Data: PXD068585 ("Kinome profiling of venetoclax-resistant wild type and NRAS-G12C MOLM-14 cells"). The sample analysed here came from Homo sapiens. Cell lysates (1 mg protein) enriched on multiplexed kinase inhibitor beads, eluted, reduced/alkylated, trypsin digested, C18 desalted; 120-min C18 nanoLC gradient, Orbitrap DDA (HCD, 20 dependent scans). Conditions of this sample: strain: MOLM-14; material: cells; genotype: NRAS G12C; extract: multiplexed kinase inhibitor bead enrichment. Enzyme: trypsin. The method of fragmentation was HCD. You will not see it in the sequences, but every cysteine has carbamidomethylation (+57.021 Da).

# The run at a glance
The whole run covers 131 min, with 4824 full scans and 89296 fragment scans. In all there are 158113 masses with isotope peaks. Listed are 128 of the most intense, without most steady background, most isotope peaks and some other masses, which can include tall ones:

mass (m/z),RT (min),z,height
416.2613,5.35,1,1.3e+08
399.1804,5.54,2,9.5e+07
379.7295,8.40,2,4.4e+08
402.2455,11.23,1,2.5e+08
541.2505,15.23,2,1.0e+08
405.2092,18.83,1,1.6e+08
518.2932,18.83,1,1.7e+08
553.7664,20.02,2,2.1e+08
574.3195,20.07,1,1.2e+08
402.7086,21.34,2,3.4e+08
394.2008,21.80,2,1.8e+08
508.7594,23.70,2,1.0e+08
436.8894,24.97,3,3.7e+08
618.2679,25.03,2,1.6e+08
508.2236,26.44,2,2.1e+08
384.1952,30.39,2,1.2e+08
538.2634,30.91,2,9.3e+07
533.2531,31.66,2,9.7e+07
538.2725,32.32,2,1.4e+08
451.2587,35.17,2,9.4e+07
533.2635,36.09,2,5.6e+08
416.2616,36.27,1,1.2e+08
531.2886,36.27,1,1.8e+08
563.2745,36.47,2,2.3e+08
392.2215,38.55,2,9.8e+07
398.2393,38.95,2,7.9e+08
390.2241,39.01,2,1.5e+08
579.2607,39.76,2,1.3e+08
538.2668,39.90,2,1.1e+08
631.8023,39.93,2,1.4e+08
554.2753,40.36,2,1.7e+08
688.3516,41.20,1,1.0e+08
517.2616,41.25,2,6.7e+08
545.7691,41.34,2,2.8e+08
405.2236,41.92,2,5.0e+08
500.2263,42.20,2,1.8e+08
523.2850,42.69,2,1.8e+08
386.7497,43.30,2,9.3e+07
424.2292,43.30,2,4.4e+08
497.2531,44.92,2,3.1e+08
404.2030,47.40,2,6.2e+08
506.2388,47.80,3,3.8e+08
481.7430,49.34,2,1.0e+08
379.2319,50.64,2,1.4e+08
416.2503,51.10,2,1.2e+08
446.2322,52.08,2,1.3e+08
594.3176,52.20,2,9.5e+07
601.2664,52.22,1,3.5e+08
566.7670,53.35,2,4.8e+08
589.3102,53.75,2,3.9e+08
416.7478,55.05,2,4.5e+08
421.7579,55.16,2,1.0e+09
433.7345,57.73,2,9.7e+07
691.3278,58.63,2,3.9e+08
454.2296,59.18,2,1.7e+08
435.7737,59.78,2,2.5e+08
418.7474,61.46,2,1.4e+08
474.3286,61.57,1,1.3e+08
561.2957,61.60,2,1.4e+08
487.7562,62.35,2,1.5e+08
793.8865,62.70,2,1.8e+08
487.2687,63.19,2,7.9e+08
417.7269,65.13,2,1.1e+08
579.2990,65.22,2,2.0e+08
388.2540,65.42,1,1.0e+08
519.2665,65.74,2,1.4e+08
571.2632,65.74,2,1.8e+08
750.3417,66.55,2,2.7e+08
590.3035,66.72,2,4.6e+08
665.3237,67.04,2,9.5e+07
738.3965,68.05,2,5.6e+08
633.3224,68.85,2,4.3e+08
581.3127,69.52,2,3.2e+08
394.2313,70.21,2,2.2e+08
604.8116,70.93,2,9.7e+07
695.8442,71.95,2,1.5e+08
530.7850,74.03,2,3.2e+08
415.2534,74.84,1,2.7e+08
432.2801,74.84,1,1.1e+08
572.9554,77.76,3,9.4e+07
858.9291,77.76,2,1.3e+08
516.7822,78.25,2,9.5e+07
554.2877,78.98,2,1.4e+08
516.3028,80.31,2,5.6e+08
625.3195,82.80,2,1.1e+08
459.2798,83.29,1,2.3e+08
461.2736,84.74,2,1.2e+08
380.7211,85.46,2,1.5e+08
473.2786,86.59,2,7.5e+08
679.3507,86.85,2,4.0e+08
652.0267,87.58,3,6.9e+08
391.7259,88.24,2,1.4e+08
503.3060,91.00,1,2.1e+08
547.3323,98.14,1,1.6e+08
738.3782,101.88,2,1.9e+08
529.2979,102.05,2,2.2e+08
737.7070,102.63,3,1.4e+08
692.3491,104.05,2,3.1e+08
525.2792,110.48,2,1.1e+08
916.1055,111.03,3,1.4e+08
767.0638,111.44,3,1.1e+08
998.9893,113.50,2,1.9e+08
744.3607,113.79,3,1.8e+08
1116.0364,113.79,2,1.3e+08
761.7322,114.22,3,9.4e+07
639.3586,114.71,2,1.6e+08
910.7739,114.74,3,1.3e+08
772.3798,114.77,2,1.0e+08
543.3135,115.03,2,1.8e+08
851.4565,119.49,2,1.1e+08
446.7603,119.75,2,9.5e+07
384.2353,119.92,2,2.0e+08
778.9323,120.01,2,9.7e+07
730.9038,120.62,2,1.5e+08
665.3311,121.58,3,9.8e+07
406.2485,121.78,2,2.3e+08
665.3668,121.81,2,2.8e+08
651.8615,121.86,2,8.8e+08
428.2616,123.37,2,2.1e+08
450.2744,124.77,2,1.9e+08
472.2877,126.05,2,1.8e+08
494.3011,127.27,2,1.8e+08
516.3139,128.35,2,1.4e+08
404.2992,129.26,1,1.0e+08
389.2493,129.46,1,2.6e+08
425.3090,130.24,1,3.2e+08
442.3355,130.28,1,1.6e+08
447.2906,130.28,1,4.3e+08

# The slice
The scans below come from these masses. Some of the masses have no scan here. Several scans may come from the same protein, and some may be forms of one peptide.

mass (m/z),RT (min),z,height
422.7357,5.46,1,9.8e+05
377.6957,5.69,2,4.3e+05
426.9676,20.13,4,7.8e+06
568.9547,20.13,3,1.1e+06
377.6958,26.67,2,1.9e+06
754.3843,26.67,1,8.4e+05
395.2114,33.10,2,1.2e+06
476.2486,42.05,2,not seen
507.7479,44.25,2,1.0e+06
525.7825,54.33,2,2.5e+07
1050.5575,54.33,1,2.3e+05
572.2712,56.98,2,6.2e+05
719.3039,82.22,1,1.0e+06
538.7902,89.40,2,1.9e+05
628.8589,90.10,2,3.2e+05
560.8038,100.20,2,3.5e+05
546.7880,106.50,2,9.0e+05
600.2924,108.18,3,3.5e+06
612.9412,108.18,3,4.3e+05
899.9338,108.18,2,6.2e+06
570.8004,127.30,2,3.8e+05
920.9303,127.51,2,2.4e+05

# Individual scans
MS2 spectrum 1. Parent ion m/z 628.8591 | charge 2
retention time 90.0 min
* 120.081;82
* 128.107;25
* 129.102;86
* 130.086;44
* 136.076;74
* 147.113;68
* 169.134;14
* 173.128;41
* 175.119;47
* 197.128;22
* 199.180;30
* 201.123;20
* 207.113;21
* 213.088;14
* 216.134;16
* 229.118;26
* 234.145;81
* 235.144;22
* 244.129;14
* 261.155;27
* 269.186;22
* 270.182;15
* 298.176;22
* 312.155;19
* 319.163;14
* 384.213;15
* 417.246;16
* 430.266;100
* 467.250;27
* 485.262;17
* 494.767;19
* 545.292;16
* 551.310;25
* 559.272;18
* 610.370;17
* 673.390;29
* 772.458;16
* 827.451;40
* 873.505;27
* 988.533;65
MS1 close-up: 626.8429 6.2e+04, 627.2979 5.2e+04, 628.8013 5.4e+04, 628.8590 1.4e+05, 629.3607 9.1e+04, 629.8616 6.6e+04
What each peak is:
147.113: y(1)
234.145: y(2)
430.266: y(4)
545.292: y(5)
673.390: y(6)
772.458: y(7)
873.505: y(8)
988.533: y(9)
494.767: y(9)^2
551.310: y(10)^2
269.186: b(2)
384.213: b(3)
485.262: b(4)
827.451: b(7)
129.102: y(1)-H2O
130.086: y(1)-NH3
216.134: y(2)-H2O
467.250: b(4)-H2O
128.107: a(1)
169.134: int. PV-CO
173.128: int. TV-CO
197.128: int. PV
201.123: int. TV
213.088: int. DP
229.118: int. ID
244.129: int. KD
312.155: int. DPV
Shortlist:
* [+42.0106]-LIDTVKDPVSK | 90%
Protein: Casein kinase II subunit alpha' (CSNK2A2, P19784)

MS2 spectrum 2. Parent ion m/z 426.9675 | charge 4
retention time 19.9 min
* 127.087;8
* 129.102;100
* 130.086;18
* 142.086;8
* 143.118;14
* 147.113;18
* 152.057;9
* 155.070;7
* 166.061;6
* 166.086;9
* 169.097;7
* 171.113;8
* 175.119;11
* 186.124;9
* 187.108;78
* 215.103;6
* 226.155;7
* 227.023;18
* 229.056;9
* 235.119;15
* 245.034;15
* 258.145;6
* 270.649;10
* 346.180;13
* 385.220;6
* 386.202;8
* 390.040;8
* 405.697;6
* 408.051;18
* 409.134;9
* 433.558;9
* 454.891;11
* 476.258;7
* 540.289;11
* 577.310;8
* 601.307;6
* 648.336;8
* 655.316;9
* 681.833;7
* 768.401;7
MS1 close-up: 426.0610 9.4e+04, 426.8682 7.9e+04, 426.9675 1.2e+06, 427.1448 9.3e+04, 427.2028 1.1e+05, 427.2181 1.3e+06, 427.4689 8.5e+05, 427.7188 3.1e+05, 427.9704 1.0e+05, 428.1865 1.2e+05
What each peak is:
147.113: y(1)
540.289: y(4)
270.649: y(4)^2
655.316: y(5)
768.401: y(6)
681.833: y(11)^2
454.891: y(11)^3
215.103: b(2)
577.310: b(5)
346.180: b(6)^2
129.102: y(1)-H2O
130.086: y(1)-NH3
258.145: y(2)-NH3
385.220: y(3)-H2O
386.202: y(3)-NH3
187.108: a(2)
Shortlist:
* DVKPHNVM[+15.9949]IDHQQK | 99%
Protein: Casein kinase II subunit alpha' (CSNK2A2, P19784)

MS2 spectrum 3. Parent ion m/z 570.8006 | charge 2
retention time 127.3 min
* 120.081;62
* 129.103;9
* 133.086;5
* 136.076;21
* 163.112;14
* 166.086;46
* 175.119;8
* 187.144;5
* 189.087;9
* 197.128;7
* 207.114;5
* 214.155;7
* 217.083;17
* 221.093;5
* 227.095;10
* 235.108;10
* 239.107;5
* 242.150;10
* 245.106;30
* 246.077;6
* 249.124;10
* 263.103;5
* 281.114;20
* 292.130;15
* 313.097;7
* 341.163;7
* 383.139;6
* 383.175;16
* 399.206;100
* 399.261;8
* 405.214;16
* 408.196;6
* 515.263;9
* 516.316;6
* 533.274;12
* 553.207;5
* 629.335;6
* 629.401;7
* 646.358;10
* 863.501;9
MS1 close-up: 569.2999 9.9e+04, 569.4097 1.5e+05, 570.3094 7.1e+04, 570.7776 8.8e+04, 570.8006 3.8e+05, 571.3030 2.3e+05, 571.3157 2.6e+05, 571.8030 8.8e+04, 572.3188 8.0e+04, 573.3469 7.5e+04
What each peak is:
166.086: y(1)
281.114: y(2)
242.150: b(2)
405.214: b(3)
533.274: b(4)
646.358: b(5)
263.103: y(2)-H2O
515.263: b(4)-H2O
629.335: b(5)-NH3
214.155: a(2)
120.081: imm(F)
136.076: imm(Y)
Shortlist:
* QLYQILTDF | 99%
Protein: Casein kinase II subunit alpha' (CSNK2A2, P19784)

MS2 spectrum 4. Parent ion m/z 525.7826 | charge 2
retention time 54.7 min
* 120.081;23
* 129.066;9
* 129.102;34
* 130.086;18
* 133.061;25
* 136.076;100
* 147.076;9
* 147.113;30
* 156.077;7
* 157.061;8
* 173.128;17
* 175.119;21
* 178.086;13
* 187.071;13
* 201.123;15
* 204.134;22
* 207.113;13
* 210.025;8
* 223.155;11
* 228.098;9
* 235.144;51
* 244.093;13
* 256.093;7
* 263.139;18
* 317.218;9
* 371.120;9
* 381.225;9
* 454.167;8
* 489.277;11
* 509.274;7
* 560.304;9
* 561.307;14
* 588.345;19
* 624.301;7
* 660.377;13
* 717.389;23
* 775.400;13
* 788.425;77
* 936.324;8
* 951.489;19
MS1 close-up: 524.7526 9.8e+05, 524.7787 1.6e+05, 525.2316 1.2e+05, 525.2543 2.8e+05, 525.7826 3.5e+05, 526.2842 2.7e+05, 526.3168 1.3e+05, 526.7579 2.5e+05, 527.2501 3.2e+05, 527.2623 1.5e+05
What each peak is:
175.119: y(1)
489.277: y(4)
588.345: y(5)
717.389: y(6)
788.425: y(7)
951.489: y(8)
263.139: b(2)
235.144: a(2)
173.128: int. SL-CO
201.123: int. SL
136.076: imm(Y)
Shortlist:
* VYAEVNSLR | 99%
Protein: Casein kinase II subunit alpha' (CSNK2A2, P19784)

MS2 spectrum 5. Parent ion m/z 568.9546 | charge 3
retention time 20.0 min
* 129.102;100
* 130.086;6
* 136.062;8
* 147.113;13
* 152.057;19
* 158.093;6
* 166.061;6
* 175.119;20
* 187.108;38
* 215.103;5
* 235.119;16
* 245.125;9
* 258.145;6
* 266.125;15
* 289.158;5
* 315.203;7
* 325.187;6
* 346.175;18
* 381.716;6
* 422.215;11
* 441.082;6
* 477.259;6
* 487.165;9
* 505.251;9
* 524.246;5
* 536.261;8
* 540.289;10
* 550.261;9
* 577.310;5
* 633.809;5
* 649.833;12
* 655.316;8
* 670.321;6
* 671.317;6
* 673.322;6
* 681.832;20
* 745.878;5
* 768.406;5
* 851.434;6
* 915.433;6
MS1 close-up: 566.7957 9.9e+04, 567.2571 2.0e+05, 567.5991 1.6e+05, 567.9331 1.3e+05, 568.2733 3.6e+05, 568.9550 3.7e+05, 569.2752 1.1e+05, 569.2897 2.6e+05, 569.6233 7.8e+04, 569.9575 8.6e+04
Same neutral mass as scan 2, in a different charge state and at about the same time. The peaks in common include that scan's b(2), b(5), b(6)^2, y(1), y(4), y(5), y(6) and y(11)^2.
What each peak is:
147.113: y(1)
540.289: y(4)
655.316: y(5)
768.406: y(6)
915.433: y(7)
681.832: y(11)^2
745.878: y(12)^2
215.103: b(2)
577.310: b(5)
289.158: b(5)^2
346.175: b(6)^2
129.102: y(1)-H2O
130.086: y(1)-NH3
258.145: y(2)-NH3
851.434: y(7)-CH4SO
649.833: y(11)-CH4SO^2
673.322: y(11)-NH3^2
325.187: b(3)-H2O
187.108: a(2)
315.203: a(3)
477.259: int. KPHN
Shortlist:
* DVKPHNVM[+15.9949]IDHQQK | 99%
Protein: Casein kinase II subunit alpha' (CSNK2A2, P19784)

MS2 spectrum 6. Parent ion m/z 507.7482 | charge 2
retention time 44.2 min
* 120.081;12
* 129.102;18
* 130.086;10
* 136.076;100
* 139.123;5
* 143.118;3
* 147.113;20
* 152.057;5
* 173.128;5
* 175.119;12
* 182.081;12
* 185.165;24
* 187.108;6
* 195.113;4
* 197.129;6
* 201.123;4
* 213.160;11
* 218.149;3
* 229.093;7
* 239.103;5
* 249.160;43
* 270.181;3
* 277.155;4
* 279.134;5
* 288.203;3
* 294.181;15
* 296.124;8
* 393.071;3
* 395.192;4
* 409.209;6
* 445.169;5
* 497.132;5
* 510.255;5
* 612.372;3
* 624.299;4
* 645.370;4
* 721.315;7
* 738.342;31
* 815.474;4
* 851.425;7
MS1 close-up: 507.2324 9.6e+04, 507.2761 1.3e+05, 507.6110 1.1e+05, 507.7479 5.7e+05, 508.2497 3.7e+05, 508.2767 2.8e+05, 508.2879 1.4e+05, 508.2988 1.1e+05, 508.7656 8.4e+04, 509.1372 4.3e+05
What each peak is:
147.113: y(1)
294.181: y(2)
409.209: y(3)
510.255: y(4)
624.299: y(5)
738.342: y(6)
851.425: y(7)
277.155: b(2)
721.315: b(6)
129.102: y(1)-H2O
130.086: y(1)-NH3
249.160: a(2)
229.093: int. NN
445.169: int. NNTD
120.081: imm(F)
136.076: imm(Y)
Shortlist:
* YINNTDFK | 99%
Protein: Casein kinase II subunit alpha' (CSNK2A2, P19784)

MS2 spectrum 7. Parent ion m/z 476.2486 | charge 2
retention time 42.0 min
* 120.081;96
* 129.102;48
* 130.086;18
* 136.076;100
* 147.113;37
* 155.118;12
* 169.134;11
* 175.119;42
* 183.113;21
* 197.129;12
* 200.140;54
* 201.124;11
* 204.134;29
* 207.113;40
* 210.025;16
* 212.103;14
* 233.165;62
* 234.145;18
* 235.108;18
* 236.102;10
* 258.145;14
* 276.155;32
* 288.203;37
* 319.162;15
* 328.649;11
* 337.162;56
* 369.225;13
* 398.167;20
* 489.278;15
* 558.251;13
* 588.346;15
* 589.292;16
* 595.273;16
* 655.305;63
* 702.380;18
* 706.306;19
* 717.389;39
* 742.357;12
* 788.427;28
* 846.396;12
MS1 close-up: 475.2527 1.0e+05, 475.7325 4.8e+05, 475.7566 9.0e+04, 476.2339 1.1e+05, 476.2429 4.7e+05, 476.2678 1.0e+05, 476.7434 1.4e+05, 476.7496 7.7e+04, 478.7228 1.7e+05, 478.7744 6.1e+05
Relative to scan 4, this peptide measures about 99.07 Da lighter. Recurring here: scan 4's y(1), y(4), y(5), y(6) and y(7).
What each peak is:
175.119: y(1)
288.203: y(2)
489.278: y(4)
588.346: y(5)
717.389: y(6)
788.427: y(7)
235.108: b(2)
207.113: a(2)
136.076: imm(Y)
Shortlist:
* YAEVNSLR | 99%
Protein: Casein kinase II subunit alpha' (CSNK2A2, P19784)

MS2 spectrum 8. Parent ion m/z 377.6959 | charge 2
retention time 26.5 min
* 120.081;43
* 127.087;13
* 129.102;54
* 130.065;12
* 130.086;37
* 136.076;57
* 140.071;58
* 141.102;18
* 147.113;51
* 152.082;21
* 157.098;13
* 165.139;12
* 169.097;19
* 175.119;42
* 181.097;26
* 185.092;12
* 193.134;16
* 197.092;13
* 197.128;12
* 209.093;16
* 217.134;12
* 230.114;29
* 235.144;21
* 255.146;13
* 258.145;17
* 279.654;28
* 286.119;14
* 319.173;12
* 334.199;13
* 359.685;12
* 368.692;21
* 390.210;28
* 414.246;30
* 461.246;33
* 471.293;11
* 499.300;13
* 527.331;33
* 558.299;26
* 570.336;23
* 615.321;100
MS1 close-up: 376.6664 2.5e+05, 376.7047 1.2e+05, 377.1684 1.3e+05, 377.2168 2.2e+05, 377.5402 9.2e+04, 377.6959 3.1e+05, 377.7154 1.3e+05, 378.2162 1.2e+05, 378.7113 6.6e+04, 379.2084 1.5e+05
What each peak is:
175.119: y(1)
319.173: y(3)
390.210: y(4)
461.246: y(5)
558.299: y(6)
279.654: y(6)^2
615.321: y(7)
140.071: b(1)
197.092: b(2)
169.097: a(2)
368.692: parent-H2O^2
Shortlist:
* [+42.0106]-PGPAAGSR | 99%
Protein: Casein kinase II subunit alpha' (CSNK2A2, P19784)

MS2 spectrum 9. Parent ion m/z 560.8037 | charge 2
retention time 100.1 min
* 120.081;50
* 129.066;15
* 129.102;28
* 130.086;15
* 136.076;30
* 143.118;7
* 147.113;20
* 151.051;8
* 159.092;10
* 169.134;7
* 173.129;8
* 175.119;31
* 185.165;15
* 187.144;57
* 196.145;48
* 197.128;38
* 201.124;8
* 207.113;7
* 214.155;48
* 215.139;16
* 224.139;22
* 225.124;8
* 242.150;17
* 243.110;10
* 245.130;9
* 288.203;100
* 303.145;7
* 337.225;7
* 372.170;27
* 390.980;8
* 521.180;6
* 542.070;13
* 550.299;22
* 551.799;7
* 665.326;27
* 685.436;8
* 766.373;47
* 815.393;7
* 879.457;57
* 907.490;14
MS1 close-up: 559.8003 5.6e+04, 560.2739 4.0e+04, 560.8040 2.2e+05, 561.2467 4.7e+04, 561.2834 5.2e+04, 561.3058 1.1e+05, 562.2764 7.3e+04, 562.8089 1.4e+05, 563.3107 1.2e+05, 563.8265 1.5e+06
What each peak is:
175.119: y(1)
288.203: y(2)
550.299: y(4)
665.326: y(5)
766.373: y(6)
879.457: y(7)
242.150: b(2)
224.139: b(2)-H2O
225.124: b(2)-NH3
337.225: b(3)-H2O
815.393: b(7)-H2O
214.155: a(2)
551.799: parent-H2O^2
187.144: int. LT-CO
197.128: int. LT-H2O
215.139: int. LT
120.081: imm(F)
Shortlist:
* QILTDFDIR | 99%
Protein: Casein kinase II subunit alpha' (CSNK2A2, P19784)

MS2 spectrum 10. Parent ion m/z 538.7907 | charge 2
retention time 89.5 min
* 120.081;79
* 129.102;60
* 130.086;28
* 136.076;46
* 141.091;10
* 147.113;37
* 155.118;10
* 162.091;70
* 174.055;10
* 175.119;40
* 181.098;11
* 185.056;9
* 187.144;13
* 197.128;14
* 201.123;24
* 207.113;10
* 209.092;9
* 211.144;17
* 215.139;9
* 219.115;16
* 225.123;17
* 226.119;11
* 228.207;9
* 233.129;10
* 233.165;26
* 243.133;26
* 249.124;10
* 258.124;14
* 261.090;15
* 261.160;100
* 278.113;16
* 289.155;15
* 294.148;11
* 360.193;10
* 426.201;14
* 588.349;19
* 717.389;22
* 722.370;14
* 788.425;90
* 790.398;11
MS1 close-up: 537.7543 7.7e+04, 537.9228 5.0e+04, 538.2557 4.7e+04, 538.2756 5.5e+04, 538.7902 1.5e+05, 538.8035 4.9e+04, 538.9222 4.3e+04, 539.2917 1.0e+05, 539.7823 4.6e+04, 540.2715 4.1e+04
Compared with scan 4, the neutral mass is about 26.02 Da heavier. The peaks in common include that scan's y(1), y(5), y(6) and y(7). Shifted by that mass: that scan's b(2) to 289.155.
What each peak is:
175.119: y(1)
588.349: y(5)
717.389: y(6)
788.425: y(7)
289.155: b(2)
360.193: b(3)
261.160: a(2)
136.076: imm(Y)
Shortlist:
* [+26.0157]-VYAEVNSLR | 80%
* something else | 20%
Protein: Casein kinase II subunit alpha' (CSNK2A2, P19784), if the peptide is right

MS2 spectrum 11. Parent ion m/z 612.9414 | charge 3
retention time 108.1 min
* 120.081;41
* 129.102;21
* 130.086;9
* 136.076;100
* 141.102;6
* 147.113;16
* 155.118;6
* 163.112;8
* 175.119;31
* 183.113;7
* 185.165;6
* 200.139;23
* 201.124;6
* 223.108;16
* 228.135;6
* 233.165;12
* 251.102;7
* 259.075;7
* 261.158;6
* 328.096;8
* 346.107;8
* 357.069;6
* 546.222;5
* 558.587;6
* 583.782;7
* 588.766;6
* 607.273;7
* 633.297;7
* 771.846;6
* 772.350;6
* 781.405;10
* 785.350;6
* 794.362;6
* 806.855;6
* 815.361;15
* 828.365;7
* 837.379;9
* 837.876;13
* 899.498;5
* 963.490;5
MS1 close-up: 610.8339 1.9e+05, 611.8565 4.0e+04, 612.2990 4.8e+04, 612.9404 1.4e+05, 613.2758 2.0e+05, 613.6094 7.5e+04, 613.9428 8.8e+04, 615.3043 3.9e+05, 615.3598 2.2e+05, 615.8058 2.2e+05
What each peak is:
175.119: y(1)
633.297: y(5)
837.379: y(14)^2
558.587: y(14)^3
251.102: b(2)
785.350: y(13)-NH3^2
828.365: y(14)-H2O^2
223.108: a(2)
607.273: parent-NH3^3
200.139: int. IN-CO
228.135: int. IN
120.081: imm(F)
136.076: imm(Y)
837.876: y(14)^2 isotope
Shortlist:
* YSEVFEAINITNNER + a calcium ion in place of two protons (+37.947 Da) (site open) | 35%
* something else | 65%
Protein: Casein kinase II subunit alpha' (CSNK2A2, P19784), if the peptide is right

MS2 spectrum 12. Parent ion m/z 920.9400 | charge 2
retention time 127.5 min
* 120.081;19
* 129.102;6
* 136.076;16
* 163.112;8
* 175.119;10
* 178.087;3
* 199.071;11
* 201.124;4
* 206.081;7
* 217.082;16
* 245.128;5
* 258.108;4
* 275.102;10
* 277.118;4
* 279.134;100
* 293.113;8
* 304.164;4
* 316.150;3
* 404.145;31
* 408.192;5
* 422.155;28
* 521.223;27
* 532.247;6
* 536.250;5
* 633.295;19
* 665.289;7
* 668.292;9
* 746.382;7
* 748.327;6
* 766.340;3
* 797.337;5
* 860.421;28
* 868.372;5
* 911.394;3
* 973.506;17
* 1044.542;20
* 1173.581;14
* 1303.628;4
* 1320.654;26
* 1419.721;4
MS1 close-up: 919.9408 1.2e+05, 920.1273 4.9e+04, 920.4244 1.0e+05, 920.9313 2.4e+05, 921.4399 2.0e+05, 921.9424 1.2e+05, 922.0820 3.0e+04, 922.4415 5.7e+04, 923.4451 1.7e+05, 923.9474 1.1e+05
What each peak is:
175.119: y(1)
304.164: y(2)
532.247: y(4)
633.295: y(5)
746.382: y(6)
860.421: y(7)
973.506: y(8)
1044.542: y(9)
1173.581: y(10)
1320.654: y(11)
1419.721: y(12)
206.081: b(1)
293.113: b(2)
422.155: b(3)
521.223: b(4)
668.292: b(5)
797.337: b(6)
868.372: b(7)
1303.628: y(11)-NH3
275.102: b(2)-H2O
404.145: b(3)-H2O
178.087: a(1)
199.071: int. SE-H2O
217.082: int. SE
277.118: int. FE
316.150: int. SEV
120.081: imm(F)
136.076: imm(Y)
Shortlist:
* [+42.0106]-YSEVFEAINITNNER | 90%
Protein: Casein kinase II subunit alpha' (CSNK2A2, P19784)

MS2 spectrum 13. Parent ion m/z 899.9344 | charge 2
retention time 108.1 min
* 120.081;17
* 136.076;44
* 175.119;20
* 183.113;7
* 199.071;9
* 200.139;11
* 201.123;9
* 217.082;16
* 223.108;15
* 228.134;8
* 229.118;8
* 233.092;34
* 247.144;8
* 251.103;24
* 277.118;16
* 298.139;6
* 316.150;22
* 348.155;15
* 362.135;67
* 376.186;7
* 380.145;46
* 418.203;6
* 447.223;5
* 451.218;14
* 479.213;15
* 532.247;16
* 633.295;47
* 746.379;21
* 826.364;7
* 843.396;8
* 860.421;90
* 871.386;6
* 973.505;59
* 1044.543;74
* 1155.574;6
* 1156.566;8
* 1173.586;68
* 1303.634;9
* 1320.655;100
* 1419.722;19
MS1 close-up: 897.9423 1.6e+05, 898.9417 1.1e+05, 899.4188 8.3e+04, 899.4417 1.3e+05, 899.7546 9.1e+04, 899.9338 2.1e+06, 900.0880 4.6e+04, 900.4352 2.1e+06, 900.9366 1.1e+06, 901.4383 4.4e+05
Compared with scan 12, this peptide measures about 42.01 Da lighter. The peaks in common include scan 12's y(5), y(6), y(7), y(8), y(9), y(10), y(11) and y(12). Shifted by that mass: that scan's b(2) to 251.103, b(3) to 380.145, b(4) to 479.213, b(7) to 826.364.
What each peak is:
175.119: y(1)
418.203: y(3)
532.247: y(4)
633.295: y(5)
746.379: y(6)
860.421: y(7)
973.505: y(8)
1044.543: y(9)
1173.586: y(10)
1320.655: y(11)
1419.722: y(12)
251.103: b(2)
380.145: b(3)
479.213: b(4)
826.364: b(7)
843.396: y(7)-NH3
1155.574: y(10)-H2O
1156.566: y(10)-NH3
1303.634: y(11)-NH3
233.092: b(2)-H2O
362.135: b(3)-H2O
223.108: a(2)
451.218: a(4)
199.071: int. SE-H2O
200.139: int. IN-CO
201.123: int. EV-CO
217.082: int. SE
228.134: int. IN
229.118: int. EV
247.144: int. VF
277.118: int. FE
298.139: int. SEV-H2O
316.150: int. SEV
348.155: int. FEA
376.186: int. EVF
447.223: int. VFEA
120.081: imm(F)
136.076: imm(Y)
Shortlist:
* YSEVFEAINITNNER | 99%
Protein: Casein kinase II subunit alpha' (CSNK2A2, P19784)

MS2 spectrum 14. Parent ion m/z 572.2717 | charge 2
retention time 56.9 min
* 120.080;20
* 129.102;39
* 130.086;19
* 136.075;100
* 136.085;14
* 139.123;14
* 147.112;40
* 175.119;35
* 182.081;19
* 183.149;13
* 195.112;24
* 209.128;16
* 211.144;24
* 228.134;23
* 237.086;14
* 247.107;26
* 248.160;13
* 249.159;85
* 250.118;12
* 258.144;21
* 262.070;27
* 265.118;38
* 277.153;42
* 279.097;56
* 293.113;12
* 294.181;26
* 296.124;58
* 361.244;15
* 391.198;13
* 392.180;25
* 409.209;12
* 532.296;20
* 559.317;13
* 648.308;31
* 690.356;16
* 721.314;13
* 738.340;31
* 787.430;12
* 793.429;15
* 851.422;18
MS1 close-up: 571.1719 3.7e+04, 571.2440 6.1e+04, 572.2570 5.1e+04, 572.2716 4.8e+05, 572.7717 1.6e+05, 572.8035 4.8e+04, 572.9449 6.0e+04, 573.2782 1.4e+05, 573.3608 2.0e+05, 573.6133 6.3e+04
Compared with scan 6, this peptide measures about 129.05 Da heavier. Recurring here: scan 6's y(1), y(2), y(3), y(6) and y(7).
What each peak is:
147.112: y(1)
294.181: y(2)
409.209: y(3)
738.340: y(6)
851.422: y(7)
293.113: b(2)
129.102: y(1)-H2O
130.086: y(1)-NH3
277.153: y(2)-NH3
391.198: y(3)-H2O
392.180: y(3)-NH3
721.314: y(6)-NH3
265.118: a(2)
120.080: imm(F)
136.075: imm(Y)
Shortlist:
* EYINNTDFK | 99%
Protein: Casein kinase II subunit alpha' (CSNK2A2, P19784)

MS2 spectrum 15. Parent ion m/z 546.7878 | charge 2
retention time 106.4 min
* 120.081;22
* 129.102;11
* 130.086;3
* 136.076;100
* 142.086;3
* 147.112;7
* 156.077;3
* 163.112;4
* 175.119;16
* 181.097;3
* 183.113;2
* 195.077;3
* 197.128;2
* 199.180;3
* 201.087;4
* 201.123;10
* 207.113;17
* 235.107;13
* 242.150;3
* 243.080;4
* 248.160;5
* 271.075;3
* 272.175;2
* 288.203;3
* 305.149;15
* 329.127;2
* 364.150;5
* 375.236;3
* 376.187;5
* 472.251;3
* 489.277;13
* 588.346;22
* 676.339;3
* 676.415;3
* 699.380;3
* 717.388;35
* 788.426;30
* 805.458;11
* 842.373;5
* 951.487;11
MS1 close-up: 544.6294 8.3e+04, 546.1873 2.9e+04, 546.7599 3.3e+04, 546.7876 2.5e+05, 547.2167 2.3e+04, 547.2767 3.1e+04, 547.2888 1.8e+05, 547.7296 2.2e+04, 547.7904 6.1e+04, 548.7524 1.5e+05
Against scan 4, this peptide measures about 42.01 Da heavier. Shared peaks include that scan's y(1), y(4), y(5), y(6), y(7) and y(8). Shifted by that mass: that scan's b(2) to 305.149.
What each peak is:
175.119: y(1)
288.203: y(2)
375.236: y(3)
489.277: y(4)
588.346: y(5)
717.388: y(6)
788.426: y(7)
951.487: y(8)
142.086: b(1)
305.149: b(2)
376.187: b(3)
472.251: y(4)-NH3
699.380: y(6)-H2O
183.113: int. SL-H2O
201.087: int. AE
201.123: int. SL
207.113: int. YA-CO
235.107: int. YA
364.150: int. YAE
136.076: imm(Y)
Shortlist:
* [+42.0106]-VYAEVNSLR | 85%
* something else | 15%
Protein: Casein kinase II subunit alpha' (CSNK2A2, P19784)

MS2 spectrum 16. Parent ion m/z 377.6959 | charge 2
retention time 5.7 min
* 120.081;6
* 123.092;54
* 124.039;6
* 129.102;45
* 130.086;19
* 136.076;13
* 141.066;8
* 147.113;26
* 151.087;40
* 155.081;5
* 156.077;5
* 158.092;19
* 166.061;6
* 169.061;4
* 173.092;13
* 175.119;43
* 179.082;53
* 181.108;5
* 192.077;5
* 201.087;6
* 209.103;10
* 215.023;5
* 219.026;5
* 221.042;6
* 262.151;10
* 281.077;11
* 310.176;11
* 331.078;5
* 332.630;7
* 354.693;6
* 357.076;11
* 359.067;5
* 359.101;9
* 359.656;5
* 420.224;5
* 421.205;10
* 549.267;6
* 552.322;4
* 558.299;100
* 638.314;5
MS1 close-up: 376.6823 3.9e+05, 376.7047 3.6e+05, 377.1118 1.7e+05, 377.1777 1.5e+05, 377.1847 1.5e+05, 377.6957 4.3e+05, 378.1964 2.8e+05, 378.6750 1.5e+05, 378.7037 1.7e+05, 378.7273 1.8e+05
What each peak is:
175.119: y(1)
262.151: y(2)
558.299: y(6)
158.092: y(1)-NH3
179.082: b(2)-H2O
Shortlist:
* [+42.0106]-PGPAAGSR | 90%
Protein: Casein kinase II subunit alpha' (CSNK2A2, P19784)

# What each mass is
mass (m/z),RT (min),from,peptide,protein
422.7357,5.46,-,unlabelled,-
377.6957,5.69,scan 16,[+42.0106]-PGPAAGSR,CSNK2A2
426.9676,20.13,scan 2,DVKPHNVM[+15.9949]IDHQQK,CSNK2A2
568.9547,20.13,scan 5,DVKPHNVM[+15.9949]IDHQQK,CSNK2A2
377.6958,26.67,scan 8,[+42.0106]-PGPAAGSR,CSNK2A2
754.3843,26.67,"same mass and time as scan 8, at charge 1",[+42.0106]-PGPAAGSR,CSNK2A2
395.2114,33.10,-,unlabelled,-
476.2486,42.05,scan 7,YAEVNSLR,CSNK2A2
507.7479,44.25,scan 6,YINNTDFK,CSNK2A2
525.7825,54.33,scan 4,VYAEVNSLR,CSNK2A2
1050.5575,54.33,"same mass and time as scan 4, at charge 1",VYAEVNSLR,CSNK2A2
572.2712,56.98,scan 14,EYINNTDFK,CSNK2A2
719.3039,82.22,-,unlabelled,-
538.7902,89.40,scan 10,[+26.0157]-VYAEVNSLR (uncertain),"CSNK2A2, if the peptide is right"
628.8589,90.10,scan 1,[+42.0106]-LIDTVKDPVSK,CSNK2A2
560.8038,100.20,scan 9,QILTDFDIR,CSNK2A2
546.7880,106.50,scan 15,[+42.0106]-VYAEVNSLR,CSNK2A2
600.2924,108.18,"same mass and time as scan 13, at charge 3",YSEVFEAINITNNER,CSNK2A2
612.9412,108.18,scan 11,YSEVFEAINITNNER with a calcium ion in place of two protons (+37.947 Da) (unlocalised) (only a guess),"CSNK2A2, if the peptide is right"
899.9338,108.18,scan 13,YSEVFEAINITNNER,CSNK2A2
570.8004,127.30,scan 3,QLYQILTDF,CSNK2A2
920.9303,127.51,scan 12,[+42.0106]-YSEVFEAINITNNER,CSNK2A2

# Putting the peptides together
- Scans 1, 2, 3, 4, 5, 6, 7, 8, 9, 12, 13, 14, 15 and 16: 10 peptides of Casein kinase II subunit alpha' (CSNK2A2, P19784). These scans cover residues 2-9, 12-20, 51-65, 98-108, 115-135 and 157-170 of its 350 residues. Scans 10 and 11 may belong here too.